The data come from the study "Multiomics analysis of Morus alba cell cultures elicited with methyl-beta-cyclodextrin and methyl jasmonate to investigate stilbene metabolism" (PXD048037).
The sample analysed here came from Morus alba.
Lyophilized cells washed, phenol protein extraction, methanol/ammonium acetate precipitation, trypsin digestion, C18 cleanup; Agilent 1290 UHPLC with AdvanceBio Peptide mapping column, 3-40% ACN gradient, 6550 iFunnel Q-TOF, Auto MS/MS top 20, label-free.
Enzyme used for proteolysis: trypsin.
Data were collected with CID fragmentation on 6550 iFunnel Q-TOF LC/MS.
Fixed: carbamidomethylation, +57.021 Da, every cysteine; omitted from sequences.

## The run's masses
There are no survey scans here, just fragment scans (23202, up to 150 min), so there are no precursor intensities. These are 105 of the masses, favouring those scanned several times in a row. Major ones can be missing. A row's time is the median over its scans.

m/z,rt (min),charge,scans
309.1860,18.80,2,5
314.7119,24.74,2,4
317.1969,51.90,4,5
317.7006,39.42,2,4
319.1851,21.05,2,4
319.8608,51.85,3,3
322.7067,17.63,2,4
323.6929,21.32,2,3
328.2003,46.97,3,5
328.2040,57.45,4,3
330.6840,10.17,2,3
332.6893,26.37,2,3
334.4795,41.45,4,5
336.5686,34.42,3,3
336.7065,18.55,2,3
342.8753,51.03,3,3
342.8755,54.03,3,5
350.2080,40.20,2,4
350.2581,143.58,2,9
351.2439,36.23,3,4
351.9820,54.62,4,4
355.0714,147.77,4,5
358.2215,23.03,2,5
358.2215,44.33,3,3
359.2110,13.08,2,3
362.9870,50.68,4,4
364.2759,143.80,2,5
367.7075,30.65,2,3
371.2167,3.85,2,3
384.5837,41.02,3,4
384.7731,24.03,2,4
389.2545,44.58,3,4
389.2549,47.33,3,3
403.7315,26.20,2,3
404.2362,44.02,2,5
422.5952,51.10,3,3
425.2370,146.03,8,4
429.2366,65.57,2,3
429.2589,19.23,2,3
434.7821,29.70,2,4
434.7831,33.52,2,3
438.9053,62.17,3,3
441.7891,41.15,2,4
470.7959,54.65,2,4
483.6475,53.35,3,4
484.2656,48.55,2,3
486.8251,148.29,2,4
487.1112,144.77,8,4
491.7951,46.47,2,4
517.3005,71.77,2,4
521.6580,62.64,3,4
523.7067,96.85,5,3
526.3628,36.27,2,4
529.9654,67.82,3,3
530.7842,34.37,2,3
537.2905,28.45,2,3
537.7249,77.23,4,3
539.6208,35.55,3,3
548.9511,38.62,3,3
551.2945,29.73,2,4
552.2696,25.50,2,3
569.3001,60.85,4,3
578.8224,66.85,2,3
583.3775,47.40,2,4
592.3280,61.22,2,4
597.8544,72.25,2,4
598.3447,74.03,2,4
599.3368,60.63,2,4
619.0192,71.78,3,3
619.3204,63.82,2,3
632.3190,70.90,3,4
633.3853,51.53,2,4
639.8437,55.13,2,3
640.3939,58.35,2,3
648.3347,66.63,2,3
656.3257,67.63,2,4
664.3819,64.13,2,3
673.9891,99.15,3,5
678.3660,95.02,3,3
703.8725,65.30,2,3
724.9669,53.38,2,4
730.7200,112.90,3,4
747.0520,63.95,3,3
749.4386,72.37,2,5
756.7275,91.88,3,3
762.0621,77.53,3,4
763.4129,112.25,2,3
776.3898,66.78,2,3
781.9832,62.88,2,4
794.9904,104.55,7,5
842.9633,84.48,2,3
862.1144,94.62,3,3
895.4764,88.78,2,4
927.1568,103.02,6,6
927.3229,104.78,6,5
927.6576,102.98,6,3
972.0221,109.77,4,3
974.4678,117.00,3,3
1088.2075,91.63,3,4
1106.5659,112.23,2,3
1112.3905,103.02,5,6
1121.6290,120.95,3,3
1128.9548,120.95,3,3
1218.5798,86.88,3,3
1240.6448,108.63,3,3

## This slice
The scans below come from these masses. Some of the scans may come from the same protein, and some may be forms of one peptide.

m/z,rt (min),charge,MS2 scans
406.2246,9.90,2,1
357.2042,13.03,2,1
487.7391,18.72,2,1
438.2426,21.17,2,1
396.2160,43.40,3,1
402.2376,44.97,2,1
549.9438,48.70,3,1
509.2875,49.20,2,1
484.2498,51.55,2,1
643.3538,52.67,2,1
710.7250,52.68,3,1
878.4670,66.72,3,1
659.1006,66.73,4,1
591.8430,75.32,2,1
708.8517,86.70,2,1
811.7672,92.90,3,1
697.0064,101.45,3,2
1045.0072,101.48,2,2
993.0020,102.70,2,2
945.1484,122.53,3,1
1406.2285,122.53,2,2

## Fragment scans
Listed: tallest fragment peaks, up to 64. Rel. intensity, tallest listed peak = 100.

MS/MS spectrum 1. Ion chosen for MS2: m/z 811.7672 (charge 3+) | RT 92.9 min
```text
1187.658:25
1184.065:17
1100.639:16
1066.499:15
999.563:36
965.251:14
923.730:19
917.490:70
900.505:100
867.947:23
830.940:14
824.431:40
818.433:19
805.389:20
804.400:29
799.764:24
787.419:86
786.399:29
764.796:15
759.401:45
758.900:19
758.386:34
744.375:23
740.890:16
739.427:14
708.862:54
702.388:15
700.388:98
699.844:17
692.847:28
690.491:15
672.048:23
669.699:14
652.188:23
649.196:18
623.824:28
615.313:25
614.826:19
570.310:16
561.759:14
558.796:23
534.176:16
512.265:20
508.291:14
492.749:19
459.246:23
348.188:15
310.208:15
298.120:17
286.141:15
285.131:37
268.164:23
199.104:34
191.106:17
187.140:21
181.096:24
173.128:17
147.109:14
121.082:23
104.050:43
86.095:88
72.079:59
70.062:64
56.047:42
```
Proposed sequence: FHSVVSFIPTMSTVLSPEVVEK
Conf.: 0.90
Fragment matches: 72.079 [imm(V)], 86.095 [imm(L/I)], 285.131 [b(2)], 459.246 [b(8)++], 570.310 [b(5)], 623.824 [b(11)++], 700.388 [y(6)], 708.862 [b(13)-H2O++], 758.386 [b(14)-H2O++], 758.900 [y(14)++], 786.399 [b(7)-H2O], 787.419 [y(7)], 804.400 [b(7)], 900.505 [y(8)], 917.490 [b(8)], 999.563 [y(9)], 1100.639 [y(10)], 1187.658 [y(11)]

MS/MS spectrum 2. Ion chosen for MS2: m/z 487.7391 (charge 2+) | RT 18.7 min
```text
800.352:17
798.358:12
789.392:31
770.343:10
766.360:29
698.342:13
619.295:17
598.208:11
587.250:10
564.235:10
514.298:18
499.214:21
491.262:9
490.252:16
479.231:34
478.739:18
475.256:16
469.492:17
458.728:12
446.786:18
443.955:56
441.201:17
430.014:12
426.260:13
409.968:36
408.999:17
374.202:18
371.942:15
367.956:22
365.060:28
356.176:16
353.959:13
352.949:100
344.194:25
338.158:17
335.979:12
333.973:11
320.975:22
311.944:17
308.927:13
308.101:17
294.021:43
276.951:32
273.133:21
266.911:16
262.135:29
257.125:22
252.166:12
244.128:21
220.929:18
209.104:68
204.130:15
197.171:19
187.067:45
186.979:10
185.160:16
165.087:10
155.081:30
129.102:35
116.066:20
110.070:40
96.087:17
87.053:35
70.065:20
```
Proposed sequence: HAFEVTDR
Conf.: 0.85
Fragment matches: 110.070 [imm(H)], 209.104 [b(2)], 338.158 [b(3)-H2O], 356.176 [b(3)], 478.739 [precursor-H2O++], 479.231 [precursor-NH3++], 490.252 [y(4)], 619.295 [y(5)], 766.360 [y(6)], 800.352 [b(7)]

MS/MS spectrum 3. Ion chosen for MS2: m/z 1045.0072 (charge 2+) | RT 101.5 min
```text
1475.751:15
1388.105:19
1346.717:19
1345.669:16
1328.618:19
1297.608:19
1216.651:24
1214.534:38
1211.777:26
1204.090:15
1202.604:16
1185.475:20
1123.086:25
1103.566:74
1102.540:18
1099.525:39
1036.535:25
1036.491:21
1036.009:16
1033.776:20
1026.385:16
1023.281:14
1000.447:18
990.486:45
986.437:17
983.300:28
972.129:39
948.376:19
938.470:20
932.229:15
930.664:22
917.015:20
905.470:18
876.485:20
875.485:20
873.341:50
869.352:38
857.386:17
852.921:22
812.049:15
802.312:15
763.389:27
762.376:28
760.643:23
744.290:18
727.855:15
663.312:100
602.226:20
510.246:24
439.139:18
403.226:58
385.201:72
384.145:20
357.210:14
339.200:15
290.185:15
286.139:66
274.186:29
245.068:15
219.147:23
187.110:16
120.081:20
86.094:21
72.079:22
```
Proposed sequence: VDAVDDEELLDLVEMEVR
Conf.: 0.99
Fragment matches: 72.079 [imm(V)], 86.094 [imm(L/I)], 187.110 [a(2)], 274.186 [y(2)], 286.139 [b(3)], 357.210 [a(4)], 385.201 [b(4)], 403.226 [y(3)], 663.312 [y(5)], 744.290 [b(7)], 762.376 [y(6)], 873.341 [b(8)], 986.437 [b(9)], 990.486 [y(8)], 1036.491 [precursor-NH3++], 1099.525 [b(10)], 1103.566 [y(9)], 1214.534 [b(11)], 1216.651 [y(10)]

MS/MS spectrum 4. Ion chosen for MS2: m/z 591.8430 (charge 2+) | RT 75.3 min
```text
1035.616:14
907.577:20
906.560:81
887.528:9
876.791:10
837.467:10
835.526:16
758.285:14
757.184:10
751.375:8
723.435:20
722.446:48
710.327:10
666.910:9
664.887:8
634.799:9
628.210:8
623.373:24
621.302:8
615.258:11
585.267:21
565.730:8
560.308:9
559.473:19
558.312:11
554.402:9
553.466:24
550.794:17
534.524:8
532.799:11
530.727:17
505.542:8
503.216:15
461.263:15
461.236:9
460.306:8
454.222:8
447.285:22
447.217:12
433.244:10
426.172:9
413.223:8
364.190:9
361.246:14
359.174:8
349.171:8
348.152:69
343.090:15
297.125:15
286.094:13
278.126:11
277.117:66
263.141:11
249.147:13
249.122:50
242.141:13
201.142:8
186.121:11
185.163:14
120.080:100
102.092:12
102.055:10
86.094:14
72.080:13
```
Proposed sequence: FEAVIYVLTK
Conf.: 0.75
Fragment matches: 72.080 [imm(V)], 86.094 [imm(L/I)], 102.055 [imm(E)], 120.080 [imm(F)], 249.122 [a(2)], 277.117 [b(2)], 348.152 [b(3)], 361.246 [y(3)], 447.217 [b(4)], 460.306 [y(4)], 560.308 [b(5)], 623.373 [y(5)], 835.526 [y(7)], 906.560 [y(8)], 1035.616 [y(9)]

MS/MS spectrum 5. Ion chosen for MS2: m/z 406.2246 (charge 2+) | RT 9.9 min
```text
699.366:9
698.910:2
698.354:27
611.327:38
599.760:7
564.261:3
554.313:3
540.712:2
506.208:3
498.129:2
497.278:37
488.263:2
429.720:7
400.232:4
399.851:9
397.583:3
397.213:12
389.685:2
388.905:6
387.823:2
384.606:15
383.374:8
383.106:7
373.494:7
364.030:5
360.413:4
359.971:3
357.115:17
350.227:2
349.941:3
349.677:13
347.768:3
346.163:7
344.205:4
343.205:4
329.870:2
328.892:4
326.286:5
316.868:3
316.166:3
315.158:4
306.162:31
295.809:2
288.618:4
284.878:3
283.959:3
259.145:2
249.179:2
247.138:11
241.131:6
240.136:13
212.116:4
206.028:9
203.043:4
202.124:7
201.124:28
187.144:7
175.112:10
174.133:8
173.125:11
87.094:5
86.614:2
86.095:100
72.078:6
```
Proposed sequence: LSGGPGPAR
Conf.: 0.99
Fragment matches: 86.095 [imm(L/I)], 173.125 [a(2)], 201.124 [b(2)], 240.136 [b(3)-H2O], 306.162 [y(7)++], 343.205 [y(3)], 349.677 [y(8)++], 397.213 [precursor-H2O++], 400.232 [y(4)], 497.278 [y(5)], 554.313 [y(6)], 611.327 [y(7)], 698.354 [y(8)]

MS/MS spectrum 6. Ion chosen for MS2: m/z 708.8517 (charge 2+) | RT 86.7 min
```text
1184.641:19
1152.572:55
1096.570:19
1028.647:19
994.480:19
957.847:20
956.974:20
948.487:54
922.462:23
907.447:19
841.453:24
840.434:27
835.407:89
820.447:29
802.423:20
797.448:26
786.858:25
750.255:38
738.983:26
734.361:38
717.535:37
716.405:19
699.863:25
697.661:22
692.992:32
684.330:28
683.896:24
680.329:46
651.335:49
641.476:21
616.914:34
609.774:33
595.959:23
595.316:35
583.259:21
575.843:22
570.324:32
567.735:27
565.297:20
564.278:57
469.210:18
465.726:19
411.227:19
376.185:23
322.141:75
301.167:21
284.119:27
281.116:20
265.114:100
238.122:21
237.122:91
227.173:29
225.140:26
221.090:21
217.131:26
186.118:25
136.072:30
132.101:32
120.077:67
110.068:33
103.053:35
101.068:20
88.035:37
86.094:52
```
Proposed sequence: TYGFLTPEFWR
Conf.: 0.99
Fragment matches: 86.094 [imm(L/I)], 237.122 [a(2)], 265.114 [b(2)], 322.141 [b(3)], 469.210 [b(4)], 564.278 [b(5)-H2O], 734.361 [y(5)], 835.407 [y(6)], 948.487 [y(7)], 1152.572 [y(9)]

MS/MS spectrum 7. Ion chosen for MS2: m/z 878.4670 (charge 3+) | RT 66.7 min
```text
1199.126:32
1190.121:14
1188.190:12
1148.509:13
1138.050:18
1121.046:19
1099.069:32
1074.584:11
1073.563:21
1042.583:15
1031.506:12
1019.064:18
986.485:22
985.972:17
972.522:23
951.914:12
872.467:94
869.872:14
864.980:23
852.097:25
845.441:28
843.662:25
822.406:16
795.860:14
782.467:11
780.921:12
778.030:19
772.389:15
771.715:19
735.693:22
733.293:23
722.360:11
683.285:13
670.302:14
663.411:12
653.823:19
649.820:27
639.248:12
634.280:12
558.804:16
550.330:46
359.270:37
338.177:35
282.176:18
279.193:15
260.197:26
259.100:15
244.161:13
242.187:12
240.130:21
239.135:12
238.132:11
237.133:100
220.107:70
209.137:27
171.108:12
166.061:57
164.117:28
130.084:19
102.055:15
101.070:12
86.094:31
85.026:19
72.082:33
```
Proposed sequence: VHTVLISTQHDETVTNDEIAAVLK
Conf.: 0.40
Fragment matches: 72.082 [imm(V)], 86.094 [imm(L/I)], 101.070 [imm(Q)], 102.055 [imm(E)], 130.084 [y(1)-NH3], 209.137 [a(2)], 237.133 [b(2)], 260.197 [y(2)], 338.177 [b(3)], 359.270 [y(3)], 550.330 [b(5)], 558.804 [b(10)++], 663.411 [b(6)], 722.360 [b(13)-H2O++], 772.389 [b(14)-NH3++], 822.406 [b(15)-H2O++], 872.467 [precursor-H2O+++], 972.522 [y(9)], 985.972 [y(18)++], 1073.563 [y(10)], 1099.069 [y(20)++], 1138.050 [b(21)++], 1190.121 [y(22)-H2O++], 1199.126 [y(22)++]

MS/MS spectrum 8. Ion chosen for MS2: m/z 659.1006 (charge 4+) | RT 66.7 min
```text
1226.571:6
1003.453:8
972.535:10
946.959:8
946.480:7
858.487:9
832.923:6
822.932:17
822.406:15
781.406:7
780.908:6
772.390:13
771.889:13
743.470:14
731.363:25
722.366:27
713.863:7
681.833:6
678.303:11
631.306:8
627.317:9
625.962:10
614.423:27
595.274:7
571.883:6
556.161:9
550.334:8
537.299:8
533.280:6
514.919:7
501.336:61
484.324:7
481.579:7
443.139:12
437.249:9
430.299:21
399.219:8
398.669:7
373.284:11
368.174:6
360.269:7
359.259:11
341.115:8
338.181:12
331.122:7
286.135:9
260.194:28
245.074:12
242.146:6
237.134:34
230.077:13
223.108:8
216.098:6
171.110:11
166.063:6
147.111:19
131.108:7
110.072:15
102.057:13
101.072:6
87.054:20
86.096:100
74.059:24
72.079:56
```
Proposed sequence: VHTVLISTQHDETVTNDEIAAVLK
Conf.: 0.75
Fragment matches: 72.079 [imm(V)], 74.059 [y(1)++], 86.096 [imm(L/I)], 87.054 [imm(N)], 101.072 [imm(Q)], 110.072 [imm(H)], 147.111 [y(1)], 216.098 [internal TN], 230.077 [internal ND], 237.134 [b(2)], 242.146 [internal AAV], 245.074 [internal DE], 260.194 [y(2)], 331.122 [internal TND], 338.181 [b(3)], 359.259 [y(3)], 430.299 [y(4)], 437.249 [b(4)], 501.336 [y(5)], 537.299 [y(10)++], 550.334 [b(5)], 614.423 [y(6)], 722.366 [b(13)-H2O++], 731.363 [b(13)++], 743.470 [y(7)], 771.889 [b(14)-H2O++], 772.390 [b(14)-NH3++], 780.908 [b(14)++], 781.406 [b(14)++ 13C], 858.487 [y(8)], 972.535 [y(9)]

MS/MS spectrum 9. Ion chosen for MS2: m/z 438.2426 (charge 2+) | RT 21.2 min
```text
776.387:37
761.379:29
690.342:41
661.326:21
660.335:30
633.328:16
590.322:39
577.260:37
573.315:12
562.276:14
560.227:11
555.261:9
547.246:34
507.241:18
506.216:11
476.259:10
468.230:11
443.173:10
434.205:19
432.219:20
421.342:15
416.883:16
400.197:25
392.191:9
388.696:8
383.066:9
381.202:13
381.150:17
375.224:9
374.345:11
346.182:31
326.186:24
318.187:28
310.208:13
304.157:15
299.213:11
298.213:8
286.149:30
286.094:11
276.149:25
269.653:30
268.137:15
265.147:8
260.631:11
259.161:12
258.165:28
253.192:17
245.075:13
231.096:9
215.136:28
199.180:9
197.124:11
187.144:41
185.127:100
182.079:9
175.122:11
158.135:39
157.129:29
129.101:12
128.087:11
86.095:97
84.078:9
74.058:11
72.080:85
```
Proposed sequence: LTLDEQR picked at isotope +1
Conf.: 0.90
Fragment matches: 86.095 [imm(L/I)], 175.122 [y(1)], 187.144 [a(2)], 215.136 [b(2)], 286.149 [y(2)-NH3], 310.208 [b(3)-H2O], 432.219 [y(3)], 547.246 [y(4)], 660.335 [y(5)], 761.379 [y(6)]

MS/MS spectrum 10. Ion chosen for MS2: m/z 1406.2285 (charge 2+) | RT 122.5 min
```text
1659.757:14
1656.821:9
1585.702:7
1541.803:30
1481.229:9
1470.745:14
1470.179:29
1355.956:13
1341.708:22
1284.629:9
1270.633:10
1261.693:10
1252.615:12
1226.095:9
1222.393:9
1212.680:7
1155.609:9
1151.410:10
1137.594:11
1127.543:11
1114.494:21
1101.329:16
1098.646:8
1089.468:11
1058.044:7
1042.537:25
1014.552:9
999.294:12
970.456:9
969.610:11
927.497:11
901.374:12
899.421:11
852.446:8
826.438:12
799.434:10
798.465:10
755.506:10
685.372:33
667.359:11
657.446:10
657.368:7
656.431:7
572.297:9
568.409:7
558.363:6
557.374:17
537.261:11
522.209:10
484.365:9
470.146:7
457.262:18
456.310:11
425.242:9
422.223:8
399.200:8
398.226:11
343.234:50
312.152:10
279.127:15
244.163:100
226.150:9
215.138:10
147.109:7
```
Proposed sequence: LDITELLEDLDAEEDENVVVTLVPK
Conf.: 0.99
Fragment matches: 215.138 [internal IT], 244.163 [y(2)], 343.234 [y(3)], 425.242 [b(4)-H2O], 456.310 [y(4)], 457.262 [internal ITEL], 557.374 [y(5)], 572.297 [b(5)], 656.431 [y(6)], 667.359 [b(6)-H2O], 685.372 [b(6)], 755.506 [y(7)], 798.465 [b(7)], 927.497 [b(8)], 1042.537 [b(9)], 1137.594 [b(10)-H2O], 1155.609 [b(10)], 1212.680 [y(11)], 1252.615 [b(11)-H2O], 1270.633 [b(11)], 1341.708 [y(12)], 1470.745 [b(13)], 1541.803 [y(14)], 1656.821 [y(15)]

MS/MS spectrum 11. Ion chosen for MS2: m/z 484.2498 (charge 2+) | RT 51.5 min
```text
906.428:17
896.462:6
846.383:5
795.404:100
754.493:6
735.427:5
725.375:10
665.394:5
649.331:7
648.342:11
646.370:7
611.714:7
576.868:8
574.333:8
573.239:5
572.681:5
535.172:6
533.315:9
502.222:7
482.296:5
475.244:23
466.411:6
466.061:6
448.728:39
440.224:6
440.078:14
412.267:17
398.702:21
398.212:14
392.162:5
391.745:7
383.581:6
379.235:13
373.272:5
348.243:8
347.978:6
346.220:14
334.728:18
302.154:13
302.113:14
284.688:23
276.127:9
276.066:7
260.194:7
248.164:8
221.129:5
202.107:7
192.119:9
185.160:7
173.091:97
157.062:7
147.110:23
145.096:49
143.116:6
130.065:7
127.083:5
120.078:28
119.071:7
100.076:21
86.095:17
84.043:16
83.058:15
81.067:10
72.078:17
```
Proposed sequence: ATFDCLLK
Conf.: 0.98
Fragment matches: 86.095 [imm(L/I)], 120.078 [imm(F)], 145.096 [a(2)], 147.110 [y(1)], 173.091 [b(2)], 260.194 [y(2)], 276.066 [internal DC], 302.154 [b(3)-H2O], 398.212 [y(6)++], 440.224 [y(7)-NH3++], 448.728 [y(7)++], 475.244 [precursor-H2O++], 533.315 [y(4)], 648.342 [y(5)], 795.404 [y(6)], 896.462 [y(7)]

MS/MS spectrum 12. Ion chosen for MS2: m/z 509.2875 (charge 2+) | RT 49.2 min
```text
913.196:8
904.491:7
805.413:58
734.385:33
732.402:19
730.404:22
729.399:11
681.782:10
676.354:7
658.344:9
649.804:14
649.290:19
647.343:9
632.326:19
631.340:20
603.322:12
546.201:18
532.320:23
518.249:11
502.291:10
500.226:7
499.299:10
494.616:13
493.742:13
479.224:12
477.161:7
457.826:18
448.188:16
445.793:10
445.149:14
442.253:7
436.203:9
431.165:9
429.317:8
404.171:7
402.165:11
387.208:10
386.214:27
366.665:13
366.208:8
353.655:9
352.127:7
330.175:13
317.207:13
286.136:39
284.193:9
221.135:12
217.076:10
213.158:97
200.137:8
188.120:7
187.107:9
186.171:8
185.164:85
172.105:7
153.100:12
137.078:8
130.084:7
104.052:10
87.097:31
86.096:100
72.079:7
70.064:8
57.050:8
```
Proposed sequence: LVASDPIFR
Conf.: 0.90
Fragment matches: 70.064 [imm(P)], 72.079 [imm(V)], 86.096 [imm(L/I)], 185.164 [a(2)], 213.158 [b(2)], 284.193 [b(3)], 532.320 [y(4)], 647.343 [y(5)], 734.385 [y(6)], 805.413 [y(7)], 904.491 [y(8)]

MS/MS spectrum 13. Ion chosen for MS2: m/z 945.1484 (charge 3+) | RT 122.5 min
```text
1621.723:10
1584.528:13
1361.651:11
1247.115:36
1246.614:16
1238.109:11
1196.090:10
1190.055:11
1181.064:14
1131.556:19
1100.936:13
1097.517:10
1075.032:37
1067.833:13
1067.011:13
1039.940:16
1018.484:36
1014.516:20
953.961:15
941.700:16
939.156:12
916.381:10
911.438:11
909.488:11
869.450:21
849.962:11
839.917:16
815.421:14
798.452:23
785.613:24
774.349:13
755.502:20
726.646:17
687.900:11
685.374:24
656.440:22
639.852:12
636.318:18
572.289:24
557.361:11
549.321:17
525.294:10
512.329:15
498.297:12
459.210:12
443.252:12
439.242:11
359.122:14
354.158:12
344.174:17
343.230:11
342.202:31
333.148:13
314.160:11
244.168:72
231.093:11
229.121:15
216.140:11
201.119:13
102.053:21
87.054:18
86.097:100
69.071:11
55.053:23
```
Relative to scan 10, the neutral mass is about 21.98 Da heavier. The peaks in common include scan 10's b(5), b(6), b(7), y(2), y(3), y(5), y(6) and y(7).
Proposed sequence: LDITELLEDLDAEEDENVVVTLVPK, carrying a sodium ion in place of a proton (+21.982 Da) at an undetermined site
Conf.: 0.90
Fragment matches: 86.097 [imm(L/I)], 87.054 [imm(N)], 102.053 [imm(E)], 201.119 [a(2)], 229.121 [b(2)], 244.168 [y(2)], 342.202 [b(3)], 343.230 [y(3)], 443.252 [b(4)], 459.210 [internal DITE], 549.321 [y(10)++], 557.361 [y(5)], 572.289 [b(5)], 656.440 [y(6)], 685.374 [b(6)], 755.502 [y(7)], 798.452 [b(7)], 839.917 [y(15)++], 909.488 [b(8)-H2O], 939.156 [precursor-H2O+++], 953.961 [y(17)++], 1018.484 [y(18)++], 1075.032 [y(19)++], 1131.556 [y(20)++], 1196.090 [y(21)++], 1238.109 [y(22)-NH3++], 1246.614 [y(22)++], 1247.115 [y(22)++ 13C], 1621.723 [b(14)]

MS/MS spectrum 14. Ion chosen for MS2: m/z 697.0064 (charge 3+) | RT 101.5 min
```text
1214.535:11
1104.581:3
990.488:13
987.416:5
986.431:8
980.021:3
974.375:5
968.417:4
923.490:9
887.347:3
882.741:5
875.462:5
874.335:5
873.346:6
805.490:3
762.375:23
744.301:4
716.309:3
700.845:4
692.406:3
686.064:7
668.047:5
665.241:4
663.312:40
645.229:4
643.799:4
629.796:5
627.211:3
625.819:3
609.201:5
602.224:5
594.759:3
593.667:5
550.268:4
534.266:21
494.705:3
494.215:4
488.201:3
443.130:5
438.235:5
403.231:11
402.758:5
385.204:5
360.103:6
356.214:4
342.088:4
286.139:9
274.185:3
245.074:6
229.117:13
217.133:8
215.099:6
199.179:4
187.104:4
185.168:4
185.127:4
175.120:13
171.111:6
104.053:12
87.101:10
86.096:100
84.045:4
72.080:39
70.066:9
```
Same neutral mass as scan 3, in a different charge state and at about the same time. The peaks in common include that scan's b(8), b(9), b(11), y(2), y(3), y(5), y(6) and y(8).
Proposed sequence: VDAVDDEELLDLVEMEVR
Conf.: 0.99
Fragment matches: 72.080 [imm(V)], 84.045 [imm(E-H2O)], 86.096 [imm(L/I)], 87.101 [imm(L/I) 13C], 104.053 [imm(M)], 171.111 [internal AV], 175.120 [y(1)], 215.099 [b(2)], 229.117 [internal LD], 245.074 [internal DE], 274.185 [y(2)], 286.139 [b(3)], 356.214 [internal ELL], 360.103 [internal DDE], 385.204 [b(4)], 403.231 [y(3)], 438.235 [y(7)++], 534.266 [y(4)], 663.312 [y(5)], 716.309 [a(7)], 744.301 [b(7)], 762.375 [y(6)], 873.346 [b(8)], 875.462 [y(7)], 968.417 [b(9)-H2O], 986.431 [b(9)], 990.488 [y(8)], 1214.535 [b(11)]

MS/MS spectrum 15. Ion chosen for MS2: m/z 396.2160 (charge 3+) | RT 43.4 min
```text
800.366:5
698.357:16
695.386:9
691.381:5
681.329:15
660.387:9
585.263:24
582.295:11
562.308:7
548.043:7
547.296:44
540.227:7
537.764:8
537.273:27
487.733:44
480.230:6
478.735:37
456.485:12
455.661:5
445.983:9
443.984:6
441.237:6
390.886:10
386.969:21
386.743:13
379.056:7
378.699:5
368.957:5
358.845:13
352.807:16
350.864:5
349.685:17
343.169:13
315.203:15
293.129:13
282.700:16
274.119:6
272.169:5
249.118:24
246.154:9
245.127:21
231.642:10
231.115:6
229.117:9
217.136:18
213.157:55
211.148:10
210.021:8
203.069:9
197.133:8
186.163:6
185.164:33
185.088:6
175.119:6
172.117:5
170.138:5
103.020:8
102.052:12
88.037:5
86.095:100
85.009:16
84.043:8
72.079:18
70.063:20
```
Proposed sequence: IVEFLSDHAR
Conf.: 0.90
Fragment matches: 72.079 [imm(V)], 84.043 [imm(E-H2O)], 86.095 [imm(L/I)], 175.119 [y(1)], 185.164 [a(2)], 213.157 [b(2)], 229.117 [internal VE], 246.154 [y(2)], 349.685 [y(6)++], 478.735 [y(8)-H2O++], 480.230 [y(4)-H2O], 487.733 [y(8)++], 537.273 [y(9)++], 585.263 [y(5)], 681.329 [y(6)-NH3], 698.357 [y(6)]

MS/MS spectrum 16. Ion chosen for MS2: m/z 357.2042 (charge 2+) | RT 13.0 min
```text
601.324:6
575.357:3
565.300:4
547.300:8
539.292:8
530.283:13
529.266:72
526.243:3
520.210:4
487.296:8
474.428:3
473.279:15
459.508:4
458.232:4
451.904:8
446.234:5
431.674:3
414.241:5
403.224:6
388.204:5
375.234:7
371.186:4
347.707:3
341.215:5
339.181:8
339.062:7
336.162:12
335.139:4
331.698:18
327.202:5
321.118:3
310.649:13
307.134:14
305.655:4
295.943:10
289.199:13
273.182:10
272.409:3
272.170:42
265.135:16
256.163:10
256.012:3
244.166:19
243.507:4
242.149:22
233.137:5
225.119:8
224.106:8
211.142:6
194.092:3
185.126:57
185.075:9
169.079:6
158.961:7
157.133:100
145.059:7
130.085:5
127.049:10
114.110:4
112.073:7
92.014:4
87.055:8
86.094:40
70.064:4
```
Proposed sequence: ALAADPR
Conf.: 0.90
Fragment matches: 70.064 [imm(P)], 86.094 [imm(L/I)], 157.133 [a(2)], 185.126 [b(2)], 256.163 [b(3)], 265.135 [y(5)++], 272.170 [y(2)], 327.202 [b(4)], 371.186 [internal LAAD], 458.232 [y(4)], 529.266 [y(5)]

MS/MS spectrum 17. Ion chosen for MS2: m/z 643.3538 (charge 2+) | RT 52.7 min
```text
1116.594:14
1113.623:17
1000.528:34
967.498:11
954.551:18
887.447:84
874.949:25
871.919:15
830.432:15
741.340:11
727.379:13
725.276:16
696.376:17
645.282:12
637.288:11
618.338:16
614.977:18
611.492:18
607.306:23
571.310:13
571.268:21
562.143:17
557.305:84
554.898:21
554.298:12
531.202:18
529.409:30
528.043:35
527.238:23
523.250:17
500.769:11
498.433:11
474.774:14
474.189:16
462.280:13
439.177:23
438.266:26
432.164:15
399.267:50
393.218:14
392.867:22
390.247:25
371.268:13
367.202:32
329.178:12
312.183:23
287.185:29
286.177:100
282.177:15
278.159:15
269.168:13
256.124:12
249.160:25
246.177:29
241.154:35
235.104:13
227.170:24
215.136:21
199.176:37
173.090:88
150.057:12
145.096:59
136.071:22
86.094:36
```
Proposed sequence: TALLGDAPSVDVK
Conf.: 0.98
Fragment matches: 86.094 [imm(L/I)], 145.096 [a(2)], 173.090 [b(2)], 246.177 [y(2)], 286.177 [b(3)], 371.268 [a(4)], 399.267 [b(4)], 438.266 [b(5)-H2O], 500.769 [y(10)++], 557.305 [y(11)++], 571.310 [b(6)], 830.432 [y(8)], 887.447 [y(9)], 1000.528 [y(10)], 1113.623 [y(11)]

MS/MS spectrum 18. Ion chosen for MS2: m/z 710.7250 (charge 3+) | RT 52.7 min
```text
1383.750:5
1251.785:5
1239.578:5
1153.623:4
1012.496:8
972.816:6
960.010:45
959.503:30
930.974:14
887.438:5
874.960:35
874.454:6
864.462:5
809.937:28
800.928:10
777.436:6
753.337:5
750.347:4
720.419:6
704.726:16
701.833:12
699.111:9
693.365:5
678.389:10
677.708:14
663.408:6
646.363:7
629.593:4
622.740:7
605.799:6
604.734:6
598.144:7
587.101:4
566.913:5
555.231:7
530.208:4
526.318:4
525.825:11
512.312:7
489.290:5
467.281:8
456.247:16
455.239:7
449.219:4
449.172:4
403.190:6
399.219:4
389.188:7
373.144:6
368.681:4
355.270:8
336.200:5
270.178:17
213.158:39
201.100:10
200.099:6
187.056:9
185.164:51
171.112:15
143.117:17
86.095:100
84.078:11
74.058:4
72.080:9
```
Proposed sequence: VIGIEPTESNILSGGKPGPHK
Conf.: 0.90
Fragment matches: 72.080 [imm(V)], 86.095 [imm(L/I)], 143.117 [internal IG-CO], 171.112 [internal IG], 185.164 [a(2)], 213.158 [b(2)], 270.178 [b(3)], 512.312 [b(5)], 646.363 [y(13)++], 704.726 [precursor-H2O+++], 720.419 [y(7)], 777.436 [y(8)], 800.928 [y(16)-H2O++], 809.937 [y(16)++], 864.462 [y(9)], 874.454 [y(17)++], 959.503 [y(19)++], 960.010 [y(19)++ 13C], 1153.623 [b(11)]

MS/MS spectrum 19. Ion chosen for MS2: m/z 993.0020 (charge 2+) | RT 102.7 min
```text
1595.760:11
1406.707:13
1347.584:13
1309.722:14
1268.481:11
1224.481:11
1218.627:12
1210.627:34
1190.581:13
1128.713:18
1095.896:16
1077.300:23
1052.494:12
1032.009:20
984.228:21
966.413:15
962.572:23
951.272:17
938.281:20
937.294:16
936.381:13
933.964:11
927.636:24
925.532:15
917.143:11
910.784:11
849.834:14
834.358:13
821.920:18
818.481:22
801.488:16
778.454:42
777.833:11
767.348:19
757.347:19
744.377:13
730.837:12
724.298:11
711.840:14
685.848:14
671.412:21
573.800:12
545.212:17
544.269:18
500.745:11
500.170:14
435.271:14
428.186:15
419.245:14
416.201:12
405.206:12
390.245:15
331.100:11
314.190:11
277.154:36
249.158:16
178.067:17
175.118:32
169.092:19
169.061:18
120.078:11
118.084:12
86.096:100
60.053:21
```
Proposed sequence: YLLPALFDPSTSTCSTLV
Conf.: 0.99
Fragment matches: 86.096 [imm(L/I)], 118.084 [y(1)], 249.158 [a(2)], 277.154 [b(2)], 390.245 [b(3)], 419.245 [y(4)], 671.412 [b(6)], 767.348 [y(7)], 818.481 [b(7)], 1052.494 [y(10)], 1218.627 [b(11)], 1406.707 [b(13)], 1595.760 [y(15)]

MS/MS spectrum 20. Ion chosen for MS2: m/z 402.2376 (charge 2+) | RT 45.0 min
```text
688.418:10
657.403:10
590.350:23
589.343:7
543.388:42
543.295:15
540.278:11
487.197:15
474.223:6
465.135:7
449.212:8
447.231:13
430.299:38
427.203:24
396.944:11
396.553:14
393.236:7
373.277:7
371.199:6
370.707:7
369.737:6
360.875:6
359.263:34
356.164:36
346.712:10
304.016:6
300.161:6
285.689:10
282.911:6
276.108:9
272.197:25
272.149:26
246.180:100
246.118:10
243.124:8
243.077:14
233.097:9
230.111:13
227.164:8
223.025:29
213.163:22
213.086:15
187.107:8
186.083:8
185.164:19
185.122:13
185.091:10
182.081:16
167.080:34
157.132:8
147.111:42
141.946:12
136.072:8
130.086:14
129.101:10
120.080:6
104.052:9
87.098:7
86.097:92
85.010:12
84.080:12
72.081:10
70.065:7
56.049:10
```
Proposed sequence: EMLAIVK
Conf.: 0.98
Fragment matches: 72.081 [imm(V)], 84.080 [imm(K-NH3)], 86.097 [imm(L/I)], 104.052 [imm(M)], 129.101 [y(1)-H2O], 130.086 [y(1)-NH3], 147.111 [y(1)], 233.097 [a(2)], 243.077 [b(2)-H2O], 246.180 [y(2)], 272.197 [y(5)++], 356.164 [b(3)-H2O], 359.263 [y(3)], 393.236 [precursor-H2O++], 427.203 [b(4)-H2O], 430.299 [y(4)], 540.278 [b(5)-H2O], 543.388 [y(5)], 657.403 [y(6)-NH3]

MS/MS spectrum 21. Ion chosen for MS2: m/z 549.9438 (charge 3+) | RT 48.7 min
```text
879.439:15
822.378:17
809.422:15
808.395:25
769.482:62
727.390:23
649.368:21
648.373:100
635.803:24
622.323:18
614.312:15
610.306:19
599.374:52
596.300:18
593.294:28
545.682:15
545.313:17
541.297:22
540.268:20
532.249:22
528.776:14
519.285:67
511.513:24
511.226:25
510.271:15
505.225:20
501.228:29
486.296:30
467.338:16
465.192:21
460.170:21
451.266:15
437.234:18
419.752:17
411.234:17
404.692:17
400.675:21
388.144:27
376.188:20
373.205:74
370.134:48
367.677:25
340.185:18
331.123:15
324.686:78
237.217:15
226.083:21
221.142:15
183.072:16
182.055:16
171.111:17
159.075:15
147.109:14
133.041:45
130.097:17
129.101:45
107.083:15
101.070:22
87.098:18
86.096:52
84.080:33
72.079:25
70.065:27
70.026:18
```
Proposed sequence: EAPLEAASACPGIYAK
Conf.: 0.90
Fragment matches: 70.065 [imm(P)], 84.080 [imm(K-NH3)], 86.096 [imm(L/I)], 129.101 [y(1)-H2O], 133.041 [imm(C(cam))], 324.686 [y(6)++], 340.185 [internal PLE], 540.268 [b(5)], 593.294 [b(6)-H2O], 648.373 [y(6)], 808.395 [y(7)], 879.439 [y(8)]

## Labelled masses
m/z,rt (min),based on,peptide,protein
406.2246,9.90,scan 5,LSGGPGPAR,RNA and export factor-binding protein 2 (W9QZL4)
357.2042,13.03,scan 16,ALAADPR,Caffeoyl-CoA O-methyltransferase (W9S8U4)
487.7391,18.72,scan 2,HAFEVTDR,Acyl-coenzyme A oxidase (W9SEB7)
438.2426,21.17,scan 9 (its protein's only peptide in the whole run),LTLDEQR picked at isotope +1,Alpha-galactosidase (W9S1F6) (rests on one peptide)
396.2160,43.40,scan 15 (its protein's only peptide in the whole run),IVEFLSDHAR,Glucosamine 6-phosphate N-acetyltransferase (W9RG41) (rests on one peptide)
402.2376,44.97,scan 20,EMLAIVK,Phospholipase-like protein (W9SLU2)
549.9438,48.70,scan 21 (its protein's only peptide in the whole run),EAPLEAASACPGIYAK,Protein EXORDIUM (W9RWH6) (rests on one peptide)
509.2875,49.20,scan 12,LVASDPIFR,a variant or close relative of Acyl-coenzyme A oxidase (W9SEB7)
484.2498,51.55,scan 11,ATFDCLLK,Small ribosomal subunit protein uS5 (W9QVZ3)
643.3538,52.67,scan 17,TALLGDAPSVDVK,"ATP synthase subunit gamma, mitochondrial (W9RZL6)"
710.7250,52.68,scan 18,VIGIEPTESNILSGGKPGPHK,Cysteine synthase (W9RQQ6)
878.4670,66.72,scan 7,VHTVLISTQHDETVTNDEIAAVLK (only a guess),-
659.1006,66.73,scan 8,VHTVLISTQHDETVTNDEIAAVLK (uncertain),-
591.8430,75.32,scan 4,FEAVIYVLTK (uncertain),-
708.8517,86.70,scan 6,TYGFLTPEFWR,Small ribosomal subunit protein uS5 (W9QVZ3)
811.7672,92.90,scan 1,FHSVVSFIPTMSTVLSPEVVEK,"ATP synthase subunit gamma, mitochondrial (W9RZL6)"
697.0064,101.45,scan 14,VDAVDDEELLDLVEMEVR,Elongation factor Tu (W9QVI5)
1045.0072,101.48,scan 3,VDAVDDEELLDLVEMEVR,Elongation factor Tu (W9QVI5)
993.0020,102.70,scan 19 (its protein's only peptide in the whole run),YLLPALFDPSTSTCSTLV,Protein EXORDIUM (W9RWH6) (rests on one peptide)
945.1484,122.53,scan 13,LDITELLEDLDAEEDENVVVTLVPK + a sodium ion in place of a proton (+21.982 Da) (site open),Polyphenol oxidase (W9RDC2)
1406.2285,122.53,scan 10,LDITELLEDLDAEEDENVVVTLVPK,Polyphenol oxidase (W9RDC2)

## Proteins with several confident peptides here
- Scans 1 and 17: 2 peptides of ATP synthase subunit gamma, mitochondrial (L484_007110, W9RZL6, Morus notabilis). These scans cover residues 94-106 and 206-227 of its 326 residues.
- Scans 2 and 12: 2 peptides of Acyl-coenzyme A oxidase (L484_024073, W9SEB7, Morus notabilis) or of its close relatives.
- Scans 6 and 11: 2 peptides of Small ribosomal subunit protein uS5 (L484_005567, W9QVZ3, Morus notabilis). These scans cover residues 222-240 of its 274 residues.
- Scans 19 and 21: 2 peptides of Protein EXORDIUM (L484_012732, W9RWH6, Morus notabilis). These scans cover residues 255-270 and 300-317 of its 317 residues.